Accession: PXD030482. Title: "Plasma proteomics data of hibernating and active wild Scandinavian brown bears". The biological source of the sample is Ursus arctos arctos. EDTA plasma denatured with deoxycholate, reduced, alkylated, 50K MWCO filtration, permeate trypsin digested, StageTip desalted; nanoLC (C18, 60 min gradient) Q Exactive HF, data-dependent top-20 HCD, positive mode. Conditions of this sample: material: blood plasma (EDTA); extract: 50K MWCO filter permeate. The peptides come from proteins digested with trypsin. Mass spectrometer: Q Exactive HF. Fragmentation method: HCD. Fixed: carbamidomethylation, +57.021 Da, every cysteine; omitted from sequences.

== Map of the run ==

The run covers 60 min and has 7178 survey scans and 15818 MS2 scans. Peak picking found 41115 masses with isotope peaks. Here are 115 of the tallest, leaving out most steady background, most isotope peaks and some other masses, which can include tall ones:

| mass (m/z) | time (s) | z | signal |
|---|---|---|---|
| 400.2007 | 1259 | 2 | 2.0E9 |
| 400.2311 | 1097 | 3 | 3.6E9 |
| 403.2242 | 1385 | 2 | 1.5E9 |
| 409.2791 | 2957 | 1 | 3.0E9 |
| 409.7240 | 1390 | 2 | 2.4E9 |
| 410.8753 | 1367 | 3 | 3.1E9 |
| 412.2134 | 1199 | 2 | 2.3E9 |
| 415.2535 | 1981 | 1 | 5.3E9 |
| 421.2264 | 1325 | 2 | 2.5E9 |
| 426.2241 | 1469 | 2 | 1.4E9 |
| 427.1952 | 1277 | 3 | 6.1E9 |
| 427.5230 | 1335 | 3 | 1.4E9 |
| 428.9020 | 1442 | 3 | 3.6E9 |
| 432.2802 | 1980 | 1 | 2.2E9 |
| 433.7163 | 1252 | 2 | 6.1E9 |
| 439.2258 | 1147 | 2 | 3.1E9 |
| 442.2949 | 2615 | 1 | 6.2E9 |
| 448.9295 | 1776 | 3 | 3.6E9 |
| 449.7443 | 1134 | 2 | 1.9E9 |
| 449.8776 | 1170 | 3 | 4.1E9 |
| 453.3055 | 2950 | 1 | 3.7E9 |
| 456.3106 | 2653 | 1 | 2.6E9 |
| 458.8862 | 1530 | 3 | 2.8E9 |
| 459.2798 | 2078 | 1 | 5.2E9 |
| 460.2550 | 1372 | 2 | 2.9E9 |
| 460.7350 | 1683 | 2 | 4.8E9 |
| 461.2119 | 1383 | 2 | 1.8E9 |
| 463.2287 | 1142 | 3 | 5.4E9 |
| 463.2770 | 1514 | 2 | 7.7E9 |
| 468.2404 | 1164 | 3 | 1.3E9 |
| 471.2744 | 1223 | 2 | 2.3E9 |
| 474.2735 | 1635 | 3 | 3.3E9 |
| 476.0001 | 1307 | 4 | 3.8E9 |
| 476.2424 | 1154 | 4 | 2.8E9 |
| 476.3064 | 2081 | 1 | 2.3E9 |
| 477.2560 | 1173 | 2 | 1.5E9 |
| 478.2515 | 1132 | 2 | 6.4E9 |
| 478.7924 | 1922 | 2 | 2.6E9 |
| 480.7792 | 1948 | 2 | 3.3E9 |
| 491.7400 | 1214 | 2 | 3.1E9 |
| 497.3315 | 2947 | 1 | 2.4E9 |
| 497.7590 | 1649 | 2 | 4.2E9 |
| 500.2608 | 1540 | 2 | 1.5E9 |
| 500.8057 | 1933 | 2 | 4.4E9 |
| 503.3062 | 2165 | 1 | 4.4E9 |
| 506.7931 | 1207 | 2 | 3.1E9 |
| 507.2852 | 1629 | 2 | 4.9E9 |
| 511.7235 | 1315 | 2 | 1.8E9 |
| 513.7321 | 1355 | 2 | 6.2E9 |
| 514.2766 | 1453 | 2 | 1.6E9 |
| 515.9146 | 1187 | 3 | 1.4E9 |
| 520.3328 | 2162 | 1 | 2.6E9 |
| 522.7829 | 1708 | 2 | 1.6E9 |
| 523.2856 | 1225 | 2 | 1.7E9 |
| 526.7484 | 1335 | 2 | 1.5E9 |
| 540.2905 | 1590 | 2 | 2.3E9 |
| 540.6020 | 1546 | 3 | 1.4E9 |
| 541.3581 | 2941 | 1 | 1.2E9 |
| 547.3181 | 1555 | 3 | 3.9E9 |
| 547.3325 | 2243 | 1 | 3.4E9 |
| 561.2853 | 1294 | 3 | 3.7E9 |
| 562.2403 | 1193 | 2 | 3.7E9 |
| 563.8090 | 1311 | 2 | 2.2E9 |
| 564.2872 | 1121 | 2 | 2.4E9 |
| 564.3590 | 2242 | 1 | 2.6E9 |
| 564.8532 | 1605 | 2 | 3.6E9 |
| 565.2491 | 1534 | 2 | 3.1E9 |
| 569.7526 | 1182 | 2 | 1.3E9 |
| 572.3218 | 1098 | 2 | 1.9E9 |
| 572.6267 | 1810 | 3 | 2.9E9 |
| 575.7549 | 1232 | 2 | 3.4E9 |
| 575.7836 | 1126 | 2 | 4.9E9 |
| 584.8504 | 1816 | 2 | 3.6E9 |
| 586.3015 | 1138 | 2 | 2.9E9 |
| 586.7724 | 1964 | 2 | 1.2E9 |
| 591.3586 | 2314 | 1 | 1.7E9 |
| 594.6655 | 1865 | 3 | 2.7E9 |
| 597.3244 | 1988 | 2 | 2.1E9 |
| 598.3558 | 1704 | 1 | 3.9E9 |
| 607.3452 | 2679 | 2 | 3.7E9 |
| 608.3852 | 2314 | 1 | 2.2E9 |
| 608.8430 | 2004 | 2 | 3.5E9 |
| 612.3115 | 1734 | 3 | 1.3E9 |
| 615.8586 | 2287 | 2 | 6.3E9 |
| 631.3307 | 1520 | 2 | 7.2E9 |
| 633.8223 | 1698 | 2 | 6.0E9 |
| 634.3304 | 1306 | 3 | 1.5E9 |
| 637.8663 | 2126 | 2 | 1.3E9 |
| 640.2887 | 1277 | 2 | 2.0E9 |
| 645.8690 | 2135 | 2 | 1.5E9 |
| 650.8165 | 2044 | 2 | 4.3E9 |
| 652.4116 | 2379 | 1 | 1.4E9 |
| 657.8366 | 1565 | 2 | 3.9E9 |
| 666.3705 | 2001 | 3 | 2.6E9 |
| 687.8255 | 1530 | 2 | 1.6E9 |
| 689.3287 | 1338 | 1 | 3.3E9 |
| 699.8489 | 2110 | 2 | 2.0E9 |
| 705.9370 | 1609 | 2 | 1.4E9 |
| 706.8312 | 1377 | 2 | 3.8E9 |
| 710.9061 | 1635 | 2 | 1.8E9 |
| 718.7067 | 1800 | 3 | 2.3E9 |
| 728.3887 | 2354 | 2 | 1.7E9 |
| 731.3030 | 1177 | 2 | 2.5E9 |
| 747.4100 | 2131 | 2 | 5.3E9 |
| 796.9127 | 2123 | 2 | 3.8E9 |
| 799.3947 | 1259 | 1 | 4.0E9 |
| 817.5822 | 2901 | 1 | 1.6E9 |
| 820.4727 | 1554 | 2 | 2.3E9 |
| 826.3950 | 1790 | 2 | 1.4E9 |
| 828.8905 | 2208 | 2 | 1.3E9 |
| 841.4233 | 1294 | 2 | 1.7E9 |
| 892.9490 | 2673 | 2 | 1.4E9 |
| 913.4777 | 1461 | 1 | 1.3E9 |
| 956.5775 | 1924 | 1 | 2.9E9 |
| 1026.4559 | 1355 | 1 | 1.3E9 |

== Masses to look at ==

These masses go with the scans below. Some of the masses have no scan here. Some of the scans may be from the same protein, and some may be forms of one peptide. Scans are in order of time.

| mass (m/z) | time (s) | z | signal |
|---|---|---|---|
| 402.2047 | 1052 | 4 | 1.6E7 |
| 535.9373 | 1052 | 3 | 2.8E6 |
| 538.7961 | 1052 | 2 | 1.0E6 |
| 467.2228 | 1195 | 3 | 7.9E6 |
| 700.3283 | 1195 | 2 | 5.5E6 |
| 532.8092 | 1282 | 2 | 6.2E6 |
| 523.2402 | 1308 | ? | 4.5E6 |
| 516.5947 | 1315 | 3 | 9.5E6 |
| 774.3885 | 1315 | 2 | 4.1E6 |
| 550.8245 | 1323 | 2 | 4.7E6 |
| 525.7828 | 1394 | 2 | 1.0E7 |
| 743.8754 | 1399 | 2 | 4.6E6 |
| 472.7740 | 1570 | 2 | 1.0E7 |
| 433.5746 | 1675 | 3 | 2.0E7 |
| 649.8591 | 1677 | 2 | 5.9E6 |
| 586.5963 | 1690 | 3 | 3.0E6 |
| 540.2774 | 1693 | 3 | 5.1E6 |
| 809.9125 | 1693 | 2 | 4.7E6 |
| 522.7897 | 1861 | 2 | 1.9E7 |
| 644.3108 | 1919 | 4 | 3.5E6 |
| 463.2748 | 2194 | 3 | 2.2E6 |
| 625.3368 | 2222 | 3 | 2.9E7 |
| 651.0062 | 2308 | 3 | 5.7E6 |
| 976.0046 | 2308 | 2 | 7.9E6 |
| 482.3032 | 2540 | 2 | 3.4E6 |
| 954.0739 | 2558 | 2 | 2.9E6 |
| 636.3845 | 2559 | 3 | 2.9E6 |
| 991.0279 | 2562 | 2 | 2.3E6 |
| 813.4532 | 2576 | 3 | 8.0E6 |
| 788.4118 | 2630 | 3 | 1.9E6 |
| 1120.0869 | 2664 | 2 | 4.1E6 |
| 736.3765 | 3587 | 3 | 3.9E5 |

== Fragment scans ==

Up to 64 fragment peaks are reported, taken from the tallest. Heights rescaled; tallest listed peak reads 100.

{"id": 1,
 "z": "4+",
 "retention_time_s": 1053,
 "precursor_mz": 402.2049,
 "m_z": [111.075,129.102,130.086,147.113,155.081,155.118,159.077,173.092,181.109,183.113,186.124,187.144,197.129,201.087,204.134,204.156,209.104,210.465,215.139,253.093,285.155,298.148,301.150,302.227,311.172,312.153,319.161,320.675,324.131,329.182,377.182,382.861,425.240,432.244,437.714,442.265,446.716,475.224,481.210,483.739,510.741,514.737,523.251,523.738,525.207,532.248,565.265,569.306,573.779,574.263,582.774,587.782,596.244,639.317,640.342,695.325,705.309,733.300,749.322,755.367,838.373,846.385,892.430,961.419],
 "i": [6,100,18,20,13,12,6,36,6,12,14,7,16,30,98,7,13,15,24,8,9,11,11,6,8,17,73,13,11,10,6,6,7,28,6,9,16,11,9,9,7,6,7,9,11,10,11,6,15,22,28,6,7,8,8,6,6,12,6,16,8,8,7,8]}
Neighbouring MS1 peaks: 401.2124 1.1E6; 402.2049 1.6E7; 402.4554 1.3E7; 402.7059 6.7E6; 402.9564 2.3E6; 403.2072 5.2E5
Assignments: 147.113: y1, 204.134: y2, 319.161: y3, 432.244: y4, 569.306: y5, 285.155: y5++, 640.342: y6, 320.675: y6++, 755.367: y7, 892.430: y8, 446.716: y8++, 298.148: y8+++, 532.248: y10++, 582.774: y11++, 639.317: y12++, 329.182: b3, 442.265: b4, 483.739: b9++, 587.782: b11++, 129.102: y1-H2O, 130.086: y1-NH3, 186.124: y2-H2O, 301.150: y3-H2O, 437.714: y8-H2O++, 523.251: y10-H2O++, 523.738: y10-NH3++, 574.263: y11-NH3++, 695.325: y13-NH3++, 183.113: b2-NH3, 311.172: b3-H2O, 312.153: b3-NH3, 425.240: b4-NH3, 475.224: b9-NH3++, 510.741: b10-NH3++, 159.077: internal-TG, 173.092: internal-AE-CO, 181.109: internal-AH-CO, 187.144: internal-IT-CO, 197.129: internal-IT-H2O, 201.087: internal-AE, 209.104: internal-AH, 215.139: internal-IT, 253.093: internal-HD, 324.131: internal-HDA
Matches:
* KAEITGNHDAHLN(deam)GK, probability 0.99
Source protein: Apolipoprotein B (APOB, A0A452SJS0, Ursus americanus)

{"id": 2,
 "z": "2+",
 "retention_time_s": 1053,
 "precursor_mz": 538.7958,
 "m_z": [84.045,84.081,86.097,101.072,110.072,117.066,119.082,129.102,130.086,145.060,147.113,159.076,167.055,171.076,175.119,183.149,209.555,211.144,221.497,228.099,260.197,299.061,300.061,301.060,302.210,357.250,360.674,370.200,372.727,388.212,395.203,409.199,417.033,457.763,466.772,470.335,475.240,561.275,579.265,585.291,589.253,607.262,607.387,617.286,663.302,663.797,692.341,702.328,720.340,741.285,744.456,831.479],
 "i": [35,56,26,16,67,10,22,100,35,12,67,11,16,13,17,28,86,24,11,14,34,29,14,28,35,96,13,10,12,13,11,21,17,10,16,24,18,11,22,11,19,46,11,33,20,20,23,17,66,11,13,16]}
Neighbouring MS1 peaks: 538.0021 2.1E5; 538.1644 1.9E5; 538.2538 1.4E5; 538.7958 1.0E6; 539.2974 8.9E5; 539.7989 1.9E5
Assignments: 147.113: y1, 260.197: y2, 357.250: y3, 470.335: y4, 607.387: y5, 744.456: y6, 372.727: y6++, 831.479: y7, 466.772: y8++, 145.060: b2, 607.262: b6, 720.340: b7, 360.674: b7++, 409.199: b8++, 129.102: y1-H2O, 130.086: y1-NH3, 457.763: y8-H2O++, 228.099: b3-H2O, 589.253: b6-H2O, 702.328: b7-H2O, 117.066: a2, 579.265: a6, 183.149: internal-LP-CO, 211.144: internal-LP, 388.212: internal-HHL, 475.240: internal-SHHL, 84.081: immonium K-NH3, 86.097: immonium L/I, 110.072: immonium H
Matches:
* GSTSHHLPLK, probability 0.99
Source protein: Apolipoprotein B (APOB, A0A452SJS0, Ursus americanus)

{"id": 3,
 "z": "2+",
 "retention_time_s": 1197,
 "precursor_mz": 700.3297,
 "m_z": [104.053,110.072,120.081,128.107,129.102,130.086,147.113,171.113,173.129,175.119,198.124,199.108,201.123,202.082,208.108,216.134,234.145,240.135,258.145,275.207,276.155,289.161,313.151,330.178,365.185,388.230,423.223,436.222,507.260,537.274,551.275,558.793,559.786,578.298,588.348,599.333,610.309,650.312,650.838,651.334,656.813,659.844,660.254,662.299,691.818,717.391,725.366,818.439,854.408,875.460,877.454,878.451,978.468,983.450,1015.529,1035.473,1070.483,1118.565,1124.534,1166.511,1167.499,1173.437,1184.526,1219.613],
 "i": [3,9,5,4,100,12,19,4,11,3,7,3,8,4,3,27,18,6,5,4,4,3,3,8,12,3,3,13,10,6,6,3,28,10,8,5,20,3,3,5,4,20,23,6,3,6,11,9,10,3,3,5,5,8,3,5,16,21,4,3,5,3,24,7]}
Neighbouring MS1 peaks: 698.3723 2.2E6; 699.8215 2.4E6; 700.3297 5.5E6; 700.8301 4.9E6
Assignments: 147.113: y1, 234.145: y2, 365.185: y3, 436.222: y4, 507.260: y5, 578.298: y6, 725.366: y7, 854.408: y8, 983.450: y9, 1070.483: y10, 1184.526: y11, 656.813: y12++, 216.134: b2, 330.178: b3, 1035.473: b10, 1166.511: b11, 129.102: y1-H2O, 130.086: y1-NH3, 1167.499: y11-NH3, 198.124: b2-H2O, 199.108: b2-NH3, 313.151: b3-NH3, 691.818: precursor-NH3++, 104.053: immonium M, 120.081: immonium F
Matches:
* SKNSEEFAAAMSK, probability 0.99
Source protein: Apolipoprotein B (APOB, A0A452SJS0, Ursus americanus)

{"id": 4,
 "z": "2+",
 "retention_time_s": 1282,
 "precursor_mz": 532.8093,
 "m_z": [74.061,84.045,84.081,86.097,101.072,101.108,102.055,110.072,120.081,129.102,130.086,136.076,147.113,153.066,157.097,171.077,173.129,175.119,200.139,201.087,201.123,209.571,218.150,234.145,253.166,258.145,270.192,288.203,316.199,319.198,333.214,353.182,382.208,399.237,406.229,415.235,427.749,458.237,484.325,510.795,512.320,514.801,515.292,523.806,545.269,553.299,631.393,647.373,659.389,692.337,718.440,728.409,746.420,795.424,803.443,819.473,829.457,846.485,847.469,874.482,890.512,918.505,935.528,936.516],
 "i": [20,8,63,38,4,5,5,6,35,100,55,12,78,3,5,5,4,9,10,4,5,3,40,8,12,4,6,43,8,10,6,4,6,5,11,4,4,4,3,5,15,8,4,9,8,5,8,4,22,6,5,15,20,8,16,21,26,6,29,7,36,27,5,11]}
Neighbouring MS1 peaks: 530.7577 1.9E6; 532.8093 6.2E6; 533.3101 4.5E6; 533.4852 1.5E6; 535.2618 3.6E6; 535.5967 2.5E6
Assignments: 147.113: y1, 218.150: y2, 319.198: y3, 406.229: y4, 553.299: y5, 795.424: y7, 270.192: b2, 399.237: b3, 512.320: b4, 659.389: b5, 746.420: b6, 847.469: b7, 918.505: b8, 129.102: y1-H2O, 130.086: y1-NH3, 200.139: y2-H2O, 201.123: y2-NH3, 253.166: b2-NH3, 382.208: b3-NH3, 728.409: b6-H2O, 829.457: b7-H2O, 415.235: b7-H2O++, 484.325: a4, 631.393: a5, 819.473: a7, 890.512: a8, 523.806: precursor-H2O++, 74.061: immonium T, 84.045: immonium E-H2O, 84.081: immonium K-NH3, 86.097: immonium L/I, 101.108: immonium K, 102.055: immonium E, 120.081: immonium F
Matches:
* LREIFSTAK, probability 0.99
Source protein: Apolipoprotein B (APOB, A0A452SJS0, Ursus americanus)

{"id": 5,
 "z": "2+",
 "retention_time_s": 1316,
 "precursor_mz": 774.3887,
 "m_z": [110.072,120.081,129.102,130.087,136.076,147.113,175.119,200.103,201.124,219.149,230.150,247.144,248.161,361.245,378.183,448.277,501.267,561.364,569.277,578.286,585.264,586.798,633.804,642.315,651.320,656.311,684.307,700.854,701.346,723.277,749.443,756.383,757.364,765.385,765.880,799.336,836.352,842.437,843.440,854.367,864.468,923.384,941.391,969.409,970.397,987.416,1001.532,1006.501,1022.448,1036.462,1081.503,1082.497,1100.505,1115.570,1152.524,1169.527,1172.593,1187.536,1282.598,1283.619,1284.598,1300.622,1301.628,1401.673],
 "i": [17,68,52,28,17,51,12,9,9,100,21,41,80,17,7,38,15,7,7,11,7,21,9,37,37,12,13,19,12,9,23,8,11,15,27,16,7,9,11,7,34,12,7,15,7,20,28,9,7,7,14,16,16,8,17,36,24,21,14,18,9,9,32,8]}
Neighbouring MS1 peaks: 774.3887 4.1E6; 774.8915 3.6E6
Assignments: 147.113: y1, 248.161: y2, 361.245: y3, 448.277: y4, 561.364: y5, 749.443: y7, 864.468: y8, 1001.532: y9, 501.267: y9++, 1115.570: y10, 1172.593: y11, 586.798: y11++, 1301.628: y12, 651.320: y12++, 700.854: y13++, 247.144: b2, 684.307: b6, 799.336: b7, 987.416: b9, 1100.505: b10, 1187.536: b11, 1300.622: b12, 1401.673: b13, 129.102: y1-H2O, 130.087: y1-NH3, 230.150: y2-H2O, 578.286: y11-NH3++, 1283.619: y12-H2O, 1284.598: y12-NH3, 642.315: y12-H2O++, 969.409: b9-H2O, 970.397: b9-NH3, 1082.497: b10-H2O, 1169.527: b11-H2O, 585.264: b11-H2O++, 1282.598: b12-H2O, 219.149: a2, 656.311: a6, 765.385: precursor-H2O++, 765.880: precursor-NH3++, 201.124: internal-IS, 110.072: immonium H, 120.081: immonium F
Matches:
* FVEGNHDSTISLTK, probability 0.99
Source protein: Apolipoprotein B (APOB, A0A452SJS0, Ursus americanus)

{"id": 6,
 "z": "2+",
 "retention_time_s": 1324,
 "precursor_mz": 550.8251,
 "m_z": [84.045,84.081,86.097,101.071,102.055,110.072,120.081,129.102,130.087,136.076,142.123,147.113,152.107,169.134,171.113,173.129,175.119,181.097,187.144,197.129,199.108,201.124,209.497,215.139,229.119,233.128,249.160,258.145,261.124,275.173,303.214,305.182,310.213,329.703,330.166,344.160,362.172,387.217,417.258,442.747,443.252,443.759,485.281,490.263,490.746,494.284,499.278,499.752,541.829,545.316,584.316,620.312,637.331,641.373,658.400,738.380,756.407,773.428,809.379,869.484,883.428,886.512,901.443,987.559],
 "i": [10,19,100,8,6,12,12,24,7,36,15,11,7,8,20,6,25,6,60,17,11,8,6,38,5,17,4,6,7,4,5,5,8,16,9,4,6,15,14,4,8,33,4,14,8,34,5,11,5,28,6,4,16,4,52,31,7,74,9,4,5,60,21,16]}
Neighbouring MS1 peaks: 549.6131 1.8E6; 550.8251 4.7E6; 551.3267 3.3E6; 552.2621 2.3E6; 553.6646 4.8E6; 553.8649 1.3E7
Assignments: 175.119: y1, 303.214: y2, 417.258: y3, 545.316: y4, 658.400: y5, 329.703: y5++, 773.428: y6, 387.217: y6++, 886.512: y7, 443.759: y7++, 987.559: y8, 494.284: y8++, 215.139: b2, 443.252: b4, 641.373: y5-NH3, 756.407: y6-NH3, 869.484: y7-NH3, 485.281: y8-H2O++, 197.129: b2-H2O, 310.213: b3-H2O, 187.144: a2, 201.124: internal-LD-CO, 229.119: internal-LD, 330.166: internal-TLD, 84.045: immonium Q-NH3, 84.081: immonium K-NH3, 86.097: immonium L/I, 101.071: immonium Q
Matches:
* LTLDLQNKR, probability 0.99
Source protein: Apolipoprotein B (APOB, A0A452SJS0, Ursus americanus)

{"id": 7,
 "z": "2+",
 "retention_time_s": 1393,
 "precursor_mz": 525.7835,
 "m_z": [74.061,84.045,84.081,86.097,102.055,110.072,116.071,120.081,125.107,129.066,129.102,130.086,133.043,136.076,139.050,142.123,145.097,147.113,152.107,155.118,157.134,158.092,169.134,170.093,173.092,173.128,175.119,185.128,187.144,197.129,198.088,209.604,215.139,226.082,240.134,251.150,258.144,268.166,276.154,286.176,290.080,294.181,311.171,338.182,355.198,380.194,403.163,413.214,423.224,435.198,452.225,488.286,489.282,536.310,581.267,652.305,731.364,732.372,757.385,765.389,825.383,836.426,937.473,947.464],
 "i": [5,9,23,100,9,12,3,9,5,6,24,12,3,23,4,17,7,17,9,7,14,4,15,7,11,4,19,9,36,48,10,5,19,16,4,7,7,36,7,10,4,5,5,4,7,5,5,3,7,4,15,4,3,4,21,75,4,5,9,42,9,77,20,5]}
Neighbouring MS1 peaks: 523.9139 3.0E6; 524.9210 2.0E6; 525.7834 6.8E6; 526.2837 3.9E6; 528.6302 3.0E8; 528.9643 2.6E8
Assignments: 175.119: y1, 338.182: y2, 452.225: y3, 581.267: y4, 652.305: y5, 765.389: y6, 836.426: y7, 937.473: y8, 215.139: b2, 286.176: b3, 158.092: y1-NH3, 435.198: y3-NH3, 197.129: b2-H2O, 268.166: b3-H2O, 187.144: a2, 145.097: internal-TA-CO, 157.134: internal-AL-CO, 173.092: internal-TA, 185.128: internal-AL, 74.061: immonium T, 84.045: immonium E-H2O, 86.097: immonium L/I, 102.055: immonium E, 136.076: immonium Y
Matches:
* LTALAENYR, probability 0.99
Source protein: Apolipoprotein B (APOB, A0A452SJS0, Ursus americanus)

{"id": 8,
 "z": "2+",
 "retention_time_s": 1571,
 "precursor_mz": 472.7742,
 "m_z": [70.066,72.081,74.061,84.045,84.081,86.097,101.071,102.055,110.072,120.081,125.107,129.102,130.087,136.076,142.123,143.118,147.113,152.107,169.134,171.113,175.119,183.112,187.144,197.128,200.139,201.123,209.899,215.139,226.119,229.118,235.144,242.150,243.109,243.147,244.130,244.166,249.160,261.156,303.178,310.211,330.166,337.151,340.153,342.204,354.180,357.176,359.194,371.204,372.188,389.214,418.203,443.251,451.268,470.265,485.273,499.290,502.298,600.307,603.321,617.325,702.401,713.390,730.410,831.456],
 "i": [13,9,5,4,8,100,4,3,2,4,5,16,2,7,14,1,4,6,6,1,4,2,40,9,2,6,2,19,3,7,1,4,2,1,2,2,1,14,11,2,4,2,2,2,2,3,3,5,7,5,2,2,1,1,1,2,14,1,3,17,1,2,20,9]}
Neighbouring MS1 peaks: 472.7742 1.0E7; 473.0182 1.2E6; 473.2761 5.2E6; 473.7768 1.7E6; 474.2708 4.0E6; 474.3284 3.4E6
Compared with scan 6, this peptide measures about 156.10 Da lighter. Shared peaks include that scan's b2 and b4. Moved by the same mass: scan 6's y2 to 147.113 (y1 here), y3 to 261.156 (y2 here), y4 to 389.214 (y3 here), y5 to 502.298 (y4 here), y6 to 617.325 (y5 here).
Assignments: 147.113: y1, 261.156: y2, 389.214: y3, 502.298: y4, 617.325: y5, 730.410: y6, 831.456: y7, 215.139: b2, 443.251: b4, 129.102: y1-H2O, 130.087: y1-NH3, 243.147: y2-H2O, 244.130: y2-NH3, 371.204: y3-H2O, 372.188: y3-NH3, 485.273: y4-NH3, 713.390: y6-NH3, 197.128: b2-H2O, 310.211: b3-H2O, 187.144: a2, 201.123: internal-LD-CO, 229.118: internal-LD, 242.150: internal-LQ, 243.109: internal-QN, 330.166: internal-TLD, 342.204: internal-LDL, 357.176: internal-DLQ, 74.061: immonium T, 84.045: immonium Q-NH3, 84.081: immonium K-NH3, 86.097: immonium L/I, 101.071: immonium Q
Matches:
* LTLDLQNK, probability 0.99
Source protein: Apolipoprotein B (APOB, A0A452SJS0, Ursus americanus)

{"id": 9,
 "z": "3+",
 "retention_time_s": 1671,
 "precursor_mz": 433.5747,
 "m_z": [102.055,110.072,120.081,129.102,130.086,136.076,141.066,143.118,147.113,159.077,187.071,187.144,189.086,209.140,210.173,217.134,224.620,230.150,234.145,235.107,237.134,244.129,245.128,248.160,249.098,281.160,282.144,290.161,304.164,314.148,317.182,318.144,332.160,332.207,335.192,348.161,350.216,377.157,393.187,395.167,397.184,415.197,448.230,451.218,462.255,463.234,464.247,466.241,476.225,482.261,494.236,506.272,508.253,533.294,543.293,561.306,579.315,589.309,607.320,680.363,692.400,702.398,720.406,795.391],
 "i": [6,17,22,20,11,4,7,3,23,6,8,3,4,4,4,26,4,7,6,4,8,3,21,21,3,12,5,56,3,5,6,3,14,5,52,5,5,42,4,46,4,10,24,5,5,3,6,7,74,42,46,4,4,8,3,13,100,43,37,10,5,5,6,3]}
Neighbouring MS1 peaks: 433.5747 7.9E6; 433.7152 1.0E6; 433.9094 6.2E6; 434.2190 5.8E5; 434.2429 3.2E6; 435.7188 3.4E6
Assignments: 147.113: y1, 248.160: y2, 335.192: y3, 482.261: y4, 579.315: y5, 290.161: y5++, 692.400: y6, 395.167: b3, 494.236: b4, 607.320: b5, 304.164: b5++, 720.406: b6, 129.102: y1-H2O, 130.086: y1-NH3, 230.150: y2-H2O, 317.182: y3-H2O, 464.247: y4-H2O, 561.306: y5-H2O, 377.157: b3-H2O, 476.225: b4-H2O, 589.309: b5-H2O, 702.398: b6-H2O, 102.055: a1, 466.241: a4, 189.086: internal-ST, 209.140: internal-HV-CO, 217.134: internal-PF-CO, 235.107: internal-FS, 237.134: internal-HV, 245.128: internal-PF, 314.148: internal-PFS-H2O, 332.160: internal-PFS, 350.216: internal-HVL, 110.072: immonium H, 120.081: immonium F
Matches:
* EQHVLLPFSTK, probability 0.99
Source protein: Apolipoprotein B (APOB, A0A452SJS0, Ursus americanus)

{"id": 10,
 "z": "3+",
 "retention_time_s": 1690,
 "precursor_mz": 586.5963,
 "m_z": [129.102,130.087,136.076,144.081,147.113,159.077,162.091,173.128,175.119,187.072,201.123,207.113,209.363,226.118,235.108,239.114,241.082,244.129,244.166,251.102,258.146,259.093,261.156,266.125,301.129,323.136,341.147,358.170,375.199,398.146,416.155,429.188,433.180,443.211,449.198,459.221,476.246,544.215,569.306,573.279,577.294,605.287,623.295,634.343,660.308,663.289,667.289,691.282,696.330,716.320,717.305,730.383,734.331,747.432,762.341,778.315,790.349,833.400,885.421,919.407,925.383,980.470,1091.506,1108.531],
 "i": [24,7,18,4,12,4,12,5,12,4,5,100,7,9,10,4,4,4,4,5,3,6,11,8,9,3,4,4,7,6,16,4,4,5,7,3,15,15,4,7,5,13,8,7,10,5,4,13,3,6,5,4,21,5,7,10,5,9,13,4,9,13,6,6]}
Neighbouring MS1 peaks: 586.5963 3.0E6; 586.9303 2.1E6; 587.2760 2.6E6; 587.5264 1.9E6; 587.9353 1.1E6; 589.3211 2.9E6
Assignments: 147.113: y1, 261.156: y2, 375.199: y3, 476.246: y4, 605.287: y5, 734.331: y6, 833.400: y7, 980.470: y8, 1108.531: y9, 623.295: y10++, 762.341: y12++, 235.108: b2, 778.315: b6, 925.383: b7, 129.102: y1-H2O, 130.087: y1-NH3, 244.129: y2-NH3, 358.170: y3-NH3, 459.221: y4-NH3, 716.320: y6-H2O, 717.305: y6-NH3, 1091.506: y9-NH3, 207.113: a2, 241.082: internal-EE-H2O, 259.093: internal-EE, 266.125: internal-HQ, 301.129: internal-YH, 416.155: internal-DYH, 429.188: internal-YHQ, 544.215: internal-DYHQ, 136.076: immonium Y
Matches:
* SFDYHQFVEETNNK, probability 0.99
Source protein: a variant or close relative of Apolipoprotein B (APOB, A0A452SJS0, Ursus americanus)

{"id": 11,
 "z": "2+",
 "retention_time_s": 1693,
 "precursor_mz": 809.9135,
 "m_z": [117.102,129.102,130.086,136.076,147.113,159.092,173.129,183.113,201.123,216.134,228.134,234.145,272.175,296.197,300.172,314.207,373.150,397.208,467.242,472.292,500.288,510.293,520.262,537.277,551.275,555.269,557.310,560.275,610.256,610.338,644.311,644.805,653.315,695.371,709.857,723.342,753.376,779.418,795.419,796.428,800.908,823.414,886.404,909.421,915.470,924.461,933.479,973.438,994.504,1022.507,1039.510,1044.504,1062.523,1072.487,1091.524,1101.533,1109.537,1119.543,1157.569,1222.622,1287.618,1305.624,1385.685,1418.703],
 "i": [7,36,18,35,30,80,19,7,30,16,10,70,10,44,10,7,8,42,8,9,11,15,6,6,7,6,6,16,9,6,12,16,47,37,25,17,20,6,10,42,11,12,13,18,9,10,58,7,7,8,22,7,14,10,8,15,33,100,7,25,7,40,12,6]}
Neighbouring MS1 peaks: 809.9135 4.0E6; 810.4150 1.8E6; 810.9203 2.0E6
Assignments: 147.113: y1, 234.145: y2, 397.208: y3, 510.293: y4, 695.371: y6, 796.428: y7, 933.479: y8, 467.242: y8++, 1062.523: y9, 1119.543: y10, 560.275: y10++, 1305.624: y11, 653.315: y11++, 1418.703: y12, 709.857: y12++, 753.376: y13++, 201.123: b2, 314.207: b3, 500.288: b4, 557.310: b5, 823.414: b7, 924.461: b8, 1109.537: b10, 555.269: b10++, 1222.622: b11, 1385.685: b12, 129.102: y1-H2O, 130.086: y1-NH3, 216.134: y2-H2O, 915.470: y8-H2O, 1044.504: y9-H2O, 1101.533: y10-H2O, 551.275: y10-H2O++, 1287.618: y11-H2O, 644.311: y11-H2O++, 644.805: y11-NH3++, 183.113: b2-H2O, 296.197: b3-H2O, 1091.524: b10-H2O, 173.129: a2, 472.292: a4, 795.419: a7, 800.908: precursor-H2O++, 272.175: internal-LW-CO, 300.172: internal-LW, 373.150: internal-WGE, 136.076: immonium Y, 159.092: immonium W
Matches:
* LSLWGEHTGQLYSK, probability 0.99
Source protein: Apolipoprotein B (APOB, A0A452SJS0, Ursus americanus)

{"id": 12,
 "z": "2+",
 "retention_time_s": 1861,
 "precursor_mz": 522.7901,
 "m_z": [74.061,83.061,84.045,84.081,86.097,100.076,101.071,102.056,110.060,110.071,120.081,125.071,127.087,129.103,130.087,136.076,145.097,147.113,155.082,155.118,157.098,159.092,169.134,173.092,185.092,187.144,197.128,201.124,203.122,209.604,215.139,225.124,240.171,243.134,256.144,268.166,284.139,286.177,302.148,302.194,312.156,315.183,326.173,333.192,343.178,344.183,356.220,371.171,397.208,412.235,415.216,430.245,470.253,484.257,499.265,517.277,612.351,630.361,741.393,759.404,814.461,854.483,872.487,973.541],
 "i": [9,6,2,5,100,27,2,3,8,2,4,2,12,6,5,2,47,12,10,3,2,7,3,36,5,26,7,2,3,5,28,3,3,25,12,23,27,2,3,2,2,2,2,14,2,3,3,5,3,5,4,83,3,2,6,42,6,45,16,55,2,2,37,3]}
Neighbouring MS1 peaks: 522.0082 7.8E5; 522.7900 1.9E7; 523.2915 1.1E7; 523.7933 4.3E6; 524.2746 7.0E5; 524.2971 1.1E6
Assignments: 147.113: y1, 333.192: y2, 430.245: y3, 517.277: y4, 630.361: y5, 759.404: y6, 872.487: y7, 973.541: y8, 173.092: b2, 286.177: b3, 415.216: b4, 129.103: y1-H2O, 130.087: y1-NH3, 315.183: y2-H2O, 412.235: y3-H2O, 499.265: y4-H2O, 612.351: y5-H2O, 741.393: y6-H2O, 854.483: y7-H2O, 155.082: b2-H2O, 268.166: b3-H2O, 397.208: b4-H2O, 145.097: a2, 157.098: internal-SP-CO, 185.092: internal-SP, 187.144: internal-TL-CO, 197.128: internal-TL-H2O, 201.124: internal-LS, 215.139: internal-TL, 225.124: internal-LE-H2O, 243.134: internal-LE, 256.144: internal-PW-CO, 284.139: internal-PW, 326.173: internal-TLE-H2O, 344.183: internal-TLE, 356.220: internal-LEL, 371.171: internal-SPW, 484.257: internal-LSPW, 74.061: immonium T, 84.045: immonium E-H2O, 84.081: immonium K-NH3, 86.097: immonium L/I, 102.056: immonium E, 159.092: immonium W
Matches:
* ATLELSPWK, probability 0.99
Source protein: Apolipoprotein B (APOB, A0A452SJS0, Ursus americanus)

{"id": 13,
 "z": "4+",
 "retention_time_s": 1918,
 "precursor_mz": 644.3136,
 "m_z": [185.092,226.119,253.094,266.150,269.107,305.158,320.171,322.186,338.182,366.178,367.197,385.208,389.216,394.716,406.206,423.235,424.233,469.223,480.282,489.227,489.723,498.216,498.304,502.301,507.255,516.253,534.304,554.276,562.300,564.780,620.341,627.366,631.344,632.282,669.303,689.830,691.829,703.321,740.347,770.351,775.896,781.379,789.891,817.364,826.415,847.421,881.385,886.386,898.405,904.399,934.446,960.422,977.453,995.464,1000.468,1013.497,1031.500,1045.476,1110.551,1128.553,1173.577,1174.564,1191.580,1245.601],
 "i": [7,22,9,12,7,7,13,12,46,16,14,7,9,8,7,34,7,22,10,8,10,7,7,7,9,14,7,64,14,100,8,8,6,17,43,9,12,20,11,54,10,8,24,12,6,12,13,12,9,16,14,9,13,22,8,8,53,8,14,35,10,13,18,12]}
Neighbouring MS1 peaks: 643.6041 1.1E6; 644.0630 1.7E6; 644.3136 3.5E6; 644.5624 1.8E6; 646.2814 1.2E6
Assignments: 322.186: y2, 423.235: y3, 554.276: y4, 669.303: y5, 770.351: y6, 898.405: y7, 995.464: y8, 1191.580: y10, 338.182: b3, 469.223: b4, 632.282: b5, 703.321: b6, 817.364: b7, 904.399: b8, 1245.601: b11, 691.829: b12++, 740.347: b13++, 789.891: b14++, 305.158: y2-NH3, 406.206: y3-NH3, 881.385: y7-NH3, 977.453: y8-H2O, 489.227: y8-H2O++, 489.723: y8-NH3++, 1173.577: y10-H2O, 1174.564: y10-NH3, 826.415: y14-H2O++, 320.171: b3-H2O, 886.386: b8-H2O, 1000.468: b9-NH3, 781.379: b14-NH3++, 226.119: internal-PQ, 253.094: internal-DH, 269.107: internal-HM, 366.178: internal-LDH
Matches:
* SLHMYANSLLDHPVPQTDMTFR picked at isotope +1, probability 0.99
Source protein: Apolipoprotein B (APOB, A0A452SJS0, Ursus americanus)

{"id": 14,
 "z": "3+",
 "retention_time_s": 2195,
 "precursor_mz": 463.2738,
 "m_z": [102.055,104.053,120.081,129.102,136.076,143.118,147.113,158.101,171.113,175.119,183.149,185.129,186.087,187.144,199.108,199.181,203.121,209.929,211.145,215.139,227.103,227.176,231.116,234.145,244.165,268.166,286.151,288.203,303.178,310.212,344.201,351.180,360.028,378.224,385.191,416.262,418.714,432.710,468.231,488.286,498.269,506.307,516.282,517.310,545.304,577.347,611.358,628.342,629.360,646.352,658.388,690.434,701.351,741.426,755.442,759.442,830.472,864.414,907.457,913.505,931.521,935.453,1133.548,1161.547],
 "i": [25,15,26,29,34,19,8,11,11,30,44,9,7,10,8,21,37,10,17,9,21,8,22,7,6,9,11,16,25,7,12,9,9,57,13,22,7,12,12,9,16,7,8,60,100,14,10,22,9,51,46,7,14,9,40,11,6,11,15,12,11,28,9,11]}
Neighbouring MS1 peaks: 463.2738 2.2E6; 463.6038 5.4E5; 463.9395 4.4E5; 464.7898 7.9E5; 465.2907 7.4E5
Assignments: 175.119: y1, 303.178: y2, 416.262: y3, 517.310: y4, 646.352: y5, 759.442: y6, 830.472: y7, 931.521: y8, 231.116: b2, 344.201: b3, 286.151: y2-NH3, 628.342: y5-H2O, 741.426: y6-H2O, 913.505: y8-H2O, 611.358: b6-H2O, 203.121: a2, 102.055: immonium E, 104.053: immonium M
Matches:
* MVIITALETIQR, probability 0.90
Source protein: Apolipoprotein B (APOB, A0A452SJS0, Ursus americanus)

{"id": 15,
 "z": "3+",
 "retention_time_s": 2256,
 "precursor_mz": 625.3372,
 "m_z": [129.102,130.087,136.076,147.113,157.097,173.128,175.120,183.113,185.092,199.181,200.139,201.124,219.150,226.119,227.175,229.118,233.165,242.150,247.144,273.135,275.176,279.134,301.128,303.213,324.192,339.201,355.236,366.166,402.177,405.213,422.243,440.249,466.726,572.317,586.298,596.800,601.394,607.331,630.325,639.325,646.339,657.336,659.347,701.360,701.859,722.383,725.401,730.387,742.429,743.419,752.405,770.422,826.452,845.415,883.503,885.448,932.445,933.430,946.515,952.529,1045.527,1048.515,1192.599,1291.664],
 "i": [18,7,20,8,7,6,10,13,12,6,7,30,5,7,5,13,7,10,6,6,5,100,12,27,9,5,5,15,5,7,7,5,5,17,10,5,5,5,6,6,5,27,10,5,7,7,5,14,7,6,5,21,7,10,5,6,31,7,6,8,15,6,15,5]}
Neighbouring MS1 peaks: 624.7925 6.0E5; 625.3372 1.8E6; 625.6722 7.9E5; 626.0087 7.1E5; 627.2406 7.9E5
Assignments: 175.120: y1, 303.213: y2, 572.317: y5, 659.347: y6, 730.387: y7, 845.415: y8, 932.445: y9, 466.726: y9++, 1045.527: y10, 1192.599: y11, 596.800: y11++, 1291.664: y12, 646.339: y12++, 229.118: b2, 701.360: y13-H2O++, 701.859: y13-NH3++, 324.192: b3-H2O, 201.124: a2, 355.236: internal-LLQ
Matches:
* EVLLQVFLSDASPGDKR, probability 0.99
Source protein: Apolipoprotein B (APOB, A0A452SJS0, Ursus americanus)

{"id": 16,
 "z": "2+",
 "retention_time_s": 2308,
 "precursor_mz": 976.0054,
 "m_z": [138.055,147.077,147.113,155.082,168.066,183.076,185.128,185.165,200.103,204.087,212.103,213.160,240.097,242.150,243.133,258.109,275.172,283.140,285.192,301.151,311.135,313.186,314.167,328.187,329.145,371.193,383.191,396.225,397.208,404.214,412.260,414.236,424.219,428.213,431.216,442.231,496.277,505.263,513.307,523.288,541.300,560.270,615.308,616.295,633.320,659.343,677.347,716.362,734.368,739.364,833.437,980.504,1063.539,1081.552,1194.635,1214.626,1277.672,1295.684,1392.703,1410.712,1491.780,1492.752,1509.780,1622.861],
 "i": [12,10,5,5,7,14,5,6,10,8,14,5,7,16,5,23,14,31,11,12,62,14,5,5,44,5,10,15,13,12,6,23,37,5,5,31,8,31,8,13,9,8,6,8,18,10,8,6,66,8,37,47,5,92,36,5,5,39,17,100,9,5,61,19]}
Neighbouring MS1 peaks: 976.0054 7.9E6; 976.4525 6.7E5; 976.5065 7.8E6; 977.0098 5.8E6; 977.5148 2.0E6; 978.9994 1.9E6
Assignments: 147.113: y1, 275.172: y3, 404.214: y4, 505.263: y5, 633.320: y6, 734.368: y7, 833.437: y8, 980.504: y9, 1081.552: y10, 1194.635: y11, 1295.684: y12, 1410.712: y13, 1509.780: y14, 1622.861: y15, 258.109: b3, 329.145: b4, 442.231: b5, 541.300: b6, 615.308: y6-H2O, 616.295: y6-NH3, 716.362: y7-H2O, 1063.539: y10-H2O, 1277.672: y12-H2O, 1392.703: y13-H2O, 1491.780: y14-H2O, 1492.752: y14-NH3, 183.076: b2-H2O, 240.097: b3-H2O, 311.135: b4-H2O, 424.219: b5-H2O, 523.288: b6-H2O, 739.364: b8-H2O, 301.151: a4, 414.236: a5, 513.307: a6, 185.128: internal-AL, 185.165: internal-LV-CO, 200.103: internal-AGA, 213.160: internal-LV, 242.150: internal-GAL, 313.186: internal-AGAL, 328.187: internal-LVD, 431.216: internal-DTLT
Matches:
* EAGALVDTLTFVTQTEGAK, probability 0.99
Source protein: Apolipoprotein B (APOB, A0A452SJS0, Ursus americanus)

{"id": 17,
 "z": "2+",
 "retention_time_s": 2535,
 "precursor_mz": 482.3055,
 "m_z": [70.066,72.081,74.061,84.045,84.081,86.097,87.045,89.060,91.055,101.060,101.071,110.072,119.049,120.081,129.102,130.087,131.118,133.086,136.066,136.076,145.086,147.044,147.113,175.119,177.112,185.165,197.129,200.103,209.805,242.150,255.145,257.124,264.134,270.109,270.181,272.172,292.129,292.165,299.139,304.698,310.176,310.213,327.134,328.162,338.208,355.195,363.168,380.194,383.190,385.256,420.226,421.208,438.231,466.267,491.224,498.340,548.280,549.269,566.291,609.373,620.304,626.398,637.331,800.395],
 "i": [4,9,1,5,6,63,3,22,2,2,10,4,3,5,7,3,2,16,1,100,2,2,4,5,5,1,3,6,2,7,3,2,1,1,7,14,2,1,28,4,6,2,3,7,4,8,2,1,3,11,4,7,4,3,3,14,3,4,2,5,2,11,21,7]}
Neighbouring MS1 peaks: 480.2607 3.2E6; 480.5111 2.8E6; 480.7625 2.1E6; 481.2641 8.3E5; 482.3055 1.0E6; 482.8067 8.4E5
Assignments: 175.119: y1, 272.172: y2, 385.256: y3, 498.340: y4, 626.398: y5, 338.208: b3, 466.267: b4, 255.145: y2-NH3, 609.373: y5-NH3, 84.045: a1, 197.129: a2, 310.213: a3, 70.066: immonium P, 86.097: immonium L/I, 101.071: immonium Q
Matches:
* (pyro)-QIIQLLPR, probability 0.90
Source protein: Apolipoprotein B (APOB, A0A452SJS0, Ursus americanus)

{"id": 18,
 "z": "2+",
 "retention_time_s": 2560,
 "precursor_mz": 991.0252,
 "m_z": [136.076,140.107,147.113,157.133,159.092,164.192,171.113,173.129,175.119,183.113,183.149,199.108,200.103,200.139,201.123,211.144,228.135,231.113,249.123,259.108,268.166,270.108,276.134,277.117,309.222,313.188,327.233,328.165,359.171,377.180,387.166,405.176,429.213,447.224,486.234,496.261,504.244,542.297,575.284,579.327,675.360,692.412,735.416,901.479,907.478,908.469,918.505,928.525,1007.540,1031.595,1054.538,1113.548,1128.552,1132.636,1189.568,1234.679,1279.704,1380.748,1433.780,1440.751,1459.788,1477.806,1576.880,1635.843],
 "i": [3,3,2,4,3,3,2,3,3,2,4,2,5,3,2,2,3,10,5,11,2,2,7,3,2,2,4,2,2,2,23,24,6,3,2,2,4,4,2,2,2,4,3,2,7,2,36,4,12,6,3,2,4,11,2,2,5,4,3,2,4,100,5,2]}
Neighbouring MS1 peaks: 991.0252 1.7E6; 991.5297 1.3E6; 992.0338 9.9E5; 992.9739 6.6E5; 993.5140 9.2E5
Assignments: 175.119: y1, 579.327: y4, 692.412: y5, 918.505: y7, 1031.595: y8, 1132.636: y9, 1279.704: y10, 1380.748: y11, 1477.806: y12, 1576.880: y13, 277.117: b2, 405.176: b3, 504.244: b4, 901.479: y7-NH3, 1459.788: y12-H2O, 259.108: b2-H2O, 387.166: b3-H2O, 486.234: b4-H2O, 249.123: a2, 377.180: a3, 171.113: internal-PT-CO, 183.149: internal-IP-CO, 199.108: internal-PT, 200.139: internal-QV-CO, 211.144: internal-IP, 228.135: internal-QV, 276.134: internal-FQ, 447.224: internal-PTFT, 136.076: immonium Y
Matches:
* EFQVPTFTIPELYQLR, probability 0.99
Source protein: Apolipoprotein B (APOB, A0A452SJS0, Ursus americanus)

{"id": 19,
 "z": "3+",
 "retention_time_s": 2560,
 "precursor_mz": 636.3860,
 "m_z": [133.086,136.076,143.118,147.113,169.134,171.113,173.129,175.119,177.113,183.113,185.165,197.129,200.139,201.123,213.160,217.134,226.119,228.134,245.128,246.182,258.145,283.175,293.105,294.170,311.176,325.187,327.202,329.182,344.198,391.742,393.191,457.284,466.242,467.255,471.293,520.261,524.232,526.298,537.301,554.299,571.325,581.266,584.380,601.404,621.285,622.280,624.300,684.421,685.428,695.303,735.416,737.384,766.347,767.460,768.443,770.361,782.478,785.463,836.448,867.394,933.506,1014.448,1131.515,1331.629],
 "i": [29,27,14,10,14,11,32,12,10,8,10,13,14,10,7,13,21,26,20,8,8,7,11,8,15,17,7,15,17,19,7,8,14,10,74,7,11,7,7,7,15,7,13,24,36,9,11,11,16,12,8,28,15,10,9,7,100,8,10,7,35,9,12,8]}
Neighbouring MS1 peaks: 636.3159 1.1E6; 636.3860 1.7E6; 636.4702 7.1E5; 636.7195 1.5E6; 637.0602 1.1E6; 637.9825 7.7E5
Assignments: 147.113: y1, 246.182: y2, 471.293: y4, 584.380: y5, 685.428: y6, 782.478: y7, 391.742: y7++, 228.134: b2, 329.182: b3, 785.463: b7, 311.176: b3-H2O, 200.139: a2, 325.187: internal-NIP, 327.202: internal-VLN, 344.198: internal-PFV, 457.284: internal-LPFV, 537.301: internal-PTLPQ, 571.325: internal-PFVLN
Matches:
* LNTLPFVLNIPTLPQVK, probability 0.99
Source protein: Apolipoprotein B (APOB, A0A452SJS0, Ursus americanus)

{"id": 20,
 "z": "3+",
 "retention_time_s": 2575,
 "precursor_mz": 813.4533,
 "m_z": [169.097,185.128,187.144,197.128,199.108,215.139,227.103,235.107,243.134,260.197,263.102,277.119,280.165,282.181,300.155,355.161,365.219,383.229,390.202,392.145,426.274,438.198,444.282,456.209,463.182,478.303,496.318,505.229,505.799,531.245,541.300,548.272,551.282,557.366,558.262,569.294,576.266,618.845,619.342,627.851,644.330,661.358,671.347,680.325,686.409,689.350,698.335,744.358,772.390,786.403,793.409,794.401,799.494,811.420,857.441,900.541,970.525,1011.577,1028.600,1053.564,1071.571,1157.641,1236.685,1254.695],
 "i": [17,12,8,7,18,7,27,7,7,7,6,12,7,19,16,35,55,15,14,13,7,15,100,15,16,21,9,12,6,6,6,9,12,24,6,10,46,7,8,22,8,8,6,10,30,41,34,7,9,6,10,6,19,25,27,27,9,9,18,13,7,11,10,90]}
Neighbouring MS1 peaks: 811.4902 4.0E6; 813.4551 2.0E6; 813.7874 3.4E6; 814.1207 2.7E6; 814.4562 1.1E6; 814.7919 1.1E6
Assignments: 260.197: y2, 444.282: y4, 557.366: y5, 686.409: y6, 799.494: y7, 900.541: y8, 1028.600: y9, 1157.641: y10, 1254.695: y11, 627.851: y11++, 185.128: b2, 300.155: b3, 576.266: b5, 689.350: b6, 786.403: b7, 857.441: b8, 970.525: b9, 1071.571: b10, 426.274: y4-H2O, 1011.577: y9-NH3, 505.799: y9-H2O++, 1236.685: y11-H2O, 618.845: y11-H2O++, 619.342: y11-NH3++, 671.347: b6-H2O, 1053.564: b10-H2O, 548.272: a5, 661.358: a6, 169.097: internal-PA, 187.144: internal-IT-CO, 197.128: internal-IT-H2O, 199.108: internal-PE-CO, 215.139: internal-IT, 227.103: internal-PE, 235.107: internal-DF-CO, 243.134: internal-EL, 263.102: internal-DF, 277.119: internal-FE, 282.181: internal-LPA, 355.161: internal-PEQ, 383.229: internal-PAIT, 390.202: internal-FEL, 392.145: internal-DFE, 456.209: internal-PEQT, 463.182: internal-ADFE, 505.229: internal-DFEL, 569.294: internal-PEQTI, 698.335: internal-PEQTIE
Matches:
* IADFELPAITIPEQTIEIPSIK, probability 0.99
Source protein: Apolipoprotein B (APOB, A0A452SJS0, Ursus americanus)

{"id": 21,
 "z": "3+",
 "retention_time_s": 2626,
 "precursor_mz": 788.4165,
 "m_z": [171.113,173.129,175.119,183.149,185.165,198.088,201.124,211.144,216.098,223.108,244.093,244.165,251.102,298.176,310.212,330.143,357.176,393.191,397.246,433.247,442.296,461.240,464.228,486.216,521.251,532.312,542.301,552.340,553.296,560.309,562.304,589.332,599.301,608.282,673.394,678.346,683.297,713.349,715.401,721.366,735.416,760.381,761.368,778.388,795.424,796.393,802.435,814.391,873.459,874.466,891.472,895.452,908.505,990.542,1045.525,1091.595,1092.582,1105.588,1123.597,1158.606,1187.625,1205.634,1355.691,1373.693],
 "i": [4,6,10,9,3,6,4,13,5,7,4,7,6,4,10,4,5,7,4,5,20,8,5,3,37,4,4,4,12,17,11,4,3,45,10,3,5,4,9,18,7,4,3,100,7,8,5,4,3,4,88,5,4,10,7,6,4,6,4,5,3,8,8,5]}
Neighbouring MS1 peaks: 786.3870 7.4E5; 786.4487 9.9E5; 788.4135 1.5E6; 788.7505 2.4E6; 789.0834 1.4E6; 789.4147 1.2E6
Assignments: 175.119: y1, 393.191: y3, 464.228: y4, 521.251: y5, 608.282: y6, 721.366: y7, 778.388: y8, 891.472: y9, 990.542: y10, 1091.595: y11, 1205.634: y12, 251.102: b2, 461.240: b4, 560.309: b5, 673.394: b6, 802.435: b7, 1045.525: b9, 1158.606: b10, 1373.693: b12, 760.381: y8-H2O, 761.368: y8-NH3, 873.459: y9-H2O, 1187.625: y12-H2O, 330.143: b3-H2O, 542.301: b5-H2O, 1355.691: b12-H2O, 223.108: a2, 433.247: a4, 532.312: a5, 171.113: internal-LG, 173.129: internal-TV-CO, 183.149: internal-PL-CO, 198.088: internal-NT-H2O, 201.124: internal-TV, 211.144: internal-PL, 216.098: internal-NT, 244.093: internal-EN, 298.176: internal-SPL, 310.212: internal-PLV, 357.176: internal-LEN, 397.246: internal-SPLV, 552.340: internal-PLVLE
Matches:
* YSPLVLENELNTVLGLSGASMR, probability 0.99
Source protein: Apolipoprotein B (APOB, A0A452SJS0, Ursus americanus)

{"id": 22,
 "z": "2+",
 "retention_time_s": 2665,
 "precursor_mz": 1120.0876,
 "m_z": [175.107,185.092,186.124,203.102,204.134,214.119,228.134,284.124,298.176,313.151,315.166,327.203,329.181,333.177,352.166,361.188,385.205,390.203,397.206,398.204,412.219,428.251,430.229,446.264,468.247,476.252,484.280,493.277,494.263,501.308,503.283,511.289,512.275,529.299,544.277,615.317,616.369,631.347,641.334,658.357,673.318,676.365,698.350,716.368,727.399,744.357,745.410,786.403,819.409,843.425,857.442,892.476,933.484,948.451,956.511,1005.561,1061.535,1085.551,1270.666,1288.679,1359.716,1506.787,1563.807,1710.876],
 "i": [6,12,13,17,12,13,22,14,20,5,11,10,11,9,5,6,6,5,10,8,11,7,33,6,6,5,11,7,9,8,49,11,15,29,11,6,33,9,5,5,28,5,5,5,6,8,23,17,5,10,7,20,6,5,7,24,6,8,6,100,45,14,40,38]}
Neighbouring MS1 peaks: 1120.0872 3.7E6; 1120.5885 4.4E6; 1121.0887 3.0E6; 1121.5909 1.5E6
Assignments: 204.134: y2, 333.177: y3, 446.264: y4, 503.283: y5, 616.369: y6, 745.410: y7, 892.476: y8, 1005.561: y9, 1288.679: y12, 1359.716: y13, 1506.787: y14, 1563.807: y15, 1710.876: y16, 203.102: b2, 430.229: b4, 529.299: b5, 676.365: b6, 186.124: y2-H2O, 315.166: y3-H2O, 428.251: y4-H2O, 727.399: y7-H2O, 1270.666: y12-H2O, 185.092: b2-H2O, 298.176: b3-H2O, 412.219: b4-H2O, 511.289: b5-H2O, 512.275: b5-NH3, 658.357: b6-H2O, 716.368: b7-NH3, 933.484: b9-H2O, 175.107: a2, 214.119: internal-NV, 228.134: internal-LN, 284.124: internal-PAD, 327.203: internal-LNV, 329.181: internal-TLN, 352.166: internal-FGF, 361.188: internal-NVF, 390.203: internal-LFE, 397.206: internal-PADL, 544.277: internal-PADLF, 673.318: internal-PADLFE
Matches:
* TTLNVFGFAPADLFEIGLEGK, probability 0.99
Source protein: Apolipoprotein B (APOB, A0A452SJS0, Ursus americanus)

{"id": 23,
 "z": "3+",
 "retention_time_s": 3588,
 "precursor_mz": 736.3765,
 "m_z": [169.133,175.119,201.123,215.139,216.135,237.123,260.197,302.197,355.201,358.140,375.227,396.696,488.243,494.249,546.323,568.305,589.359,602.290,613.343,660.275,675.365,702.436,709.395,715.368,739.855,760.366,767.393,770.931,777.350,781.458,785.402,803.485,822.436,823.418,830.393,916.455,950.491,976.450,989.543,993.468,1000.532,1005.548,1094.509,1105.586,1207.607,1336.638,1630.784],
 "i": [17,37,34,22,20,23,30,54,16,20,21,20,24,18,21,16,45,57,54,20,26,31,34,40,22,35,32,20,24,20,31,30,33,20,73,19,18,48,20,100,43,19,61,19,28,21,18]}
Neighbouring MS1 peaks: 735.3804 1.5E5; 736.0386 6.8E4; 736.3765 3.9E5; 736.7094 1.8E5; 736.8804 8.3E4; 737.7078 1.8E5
Assignments: 175.119: y1, 488.243: y4, 602.290: y5, 715.368: y6, 830.393: y7, 993.468: y8, 1094.509: y9, 1207.607: y10, 1336.638: y11, 216.135: b2, 1000.532: b10, 976.450: y8-NH3, 760.366: y13-NH3++, 201.123: internal-TV, 215.139: internal-LT
Matches:
* SKPTVSASIELTYDLNSPER, probability 0.99
Source protein: Apolipoprotein B (APOB, A0A452SJS0, Ursus americanus)

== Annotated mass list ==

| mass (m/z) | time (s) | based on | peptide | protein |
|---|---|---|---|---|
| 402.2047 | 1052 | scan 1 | KAEITGNHDAHLN(deam)GK | APOB |
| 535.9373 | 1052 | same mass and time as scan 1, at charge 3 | KAEITGNHDAHLN(deam)GK | APOB |
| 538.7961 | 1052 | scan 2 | GSTSHHLPLK | APOB |
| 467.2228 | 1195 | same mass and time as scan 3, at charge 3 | SKNSEEFAAAMSK | APOB |
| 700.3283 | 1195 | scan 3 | SKNSEEFAAAMSK | APOB |
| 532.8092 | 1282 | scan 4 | LREIFSTAK | APOB |
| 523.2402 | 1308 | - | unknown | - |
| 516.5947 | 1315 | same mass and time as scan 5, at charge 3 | FVEGNHDSTISLTK | APOB |
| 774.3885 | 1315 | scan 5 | FVEGNHDSTISLTK | APOB |
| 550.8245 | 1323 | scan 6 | LTLDLQNKR | APOB |
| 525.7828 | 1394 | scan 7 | LTALAENYR | APOB |
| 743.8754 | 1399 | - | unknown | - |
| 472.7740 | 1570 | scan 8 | LTLDLQNK | APOB |
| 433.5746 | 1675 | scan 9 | EQHVLLPFSTK | APOB |
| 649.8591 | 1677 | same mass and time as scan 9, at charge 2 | EQHVLLPFSTK | APOB |
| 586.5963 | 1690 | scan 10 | SFDYHQFVEETNNK | a variant or close relative of APOB |
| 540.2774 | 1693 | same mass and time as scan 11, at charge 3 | LSLWGEHTGQLYSK | APOB |
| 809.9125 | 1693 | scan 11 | LSLWGEHTGQLYSK | APOB |
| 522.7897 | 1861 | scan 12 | ATLELSPWK | APOB |
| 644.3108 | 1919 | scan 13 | SLHMYANSLLDHPVPQTDMTFR picked at isotope +1 | APOB |
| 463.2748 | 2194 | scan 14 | MVIITALETIQR | APOB |
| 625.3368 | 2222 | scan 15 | EVLLQVFLSDASPGDKR | APOB |
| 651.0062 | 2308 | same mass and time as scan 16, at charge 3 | EAGALVDTLTFVTQTEGAK | APOB |
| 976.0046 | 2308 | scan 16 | EAGALVDTLTFVTQTEGAK | APOB |
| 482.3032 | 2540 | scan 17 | (pyro)-QIIQLLPR | APOB |
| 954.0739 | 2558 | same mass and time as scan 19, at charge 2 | LNTLPFVLNIPTLPQVK | APOB |
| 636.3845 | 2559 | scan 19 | LNTLPFVLNIPTLPQVK | APOB |
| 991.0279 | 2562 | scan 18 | EFQVPTFTIPELYQLR | APOB |
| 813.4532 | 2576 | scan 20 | IADFELPAITIPEQTIEIPSIK | APOB |
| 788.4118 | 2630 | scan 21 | YSPLVLENELNTVLGLSGASMR | APOB |
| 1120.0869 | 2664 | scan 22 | TTLNVFGFAPADLFEIGLEGK | APOB |
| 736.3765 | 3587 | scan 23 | SKPTVSASIELTYDLNSPER | APOB |

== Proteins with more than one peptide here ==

- Scans 1, 2, 3, 4, 5, 6, 7, 8, 9, 10, 11, 12, 13, 14, 15, 16, 17, 18, 19, 20, 21, 22 and 23: 23 peptides of Apolipoprotein B (APOB, A0A452SJS0, Ursus americanus) or of its close relatives.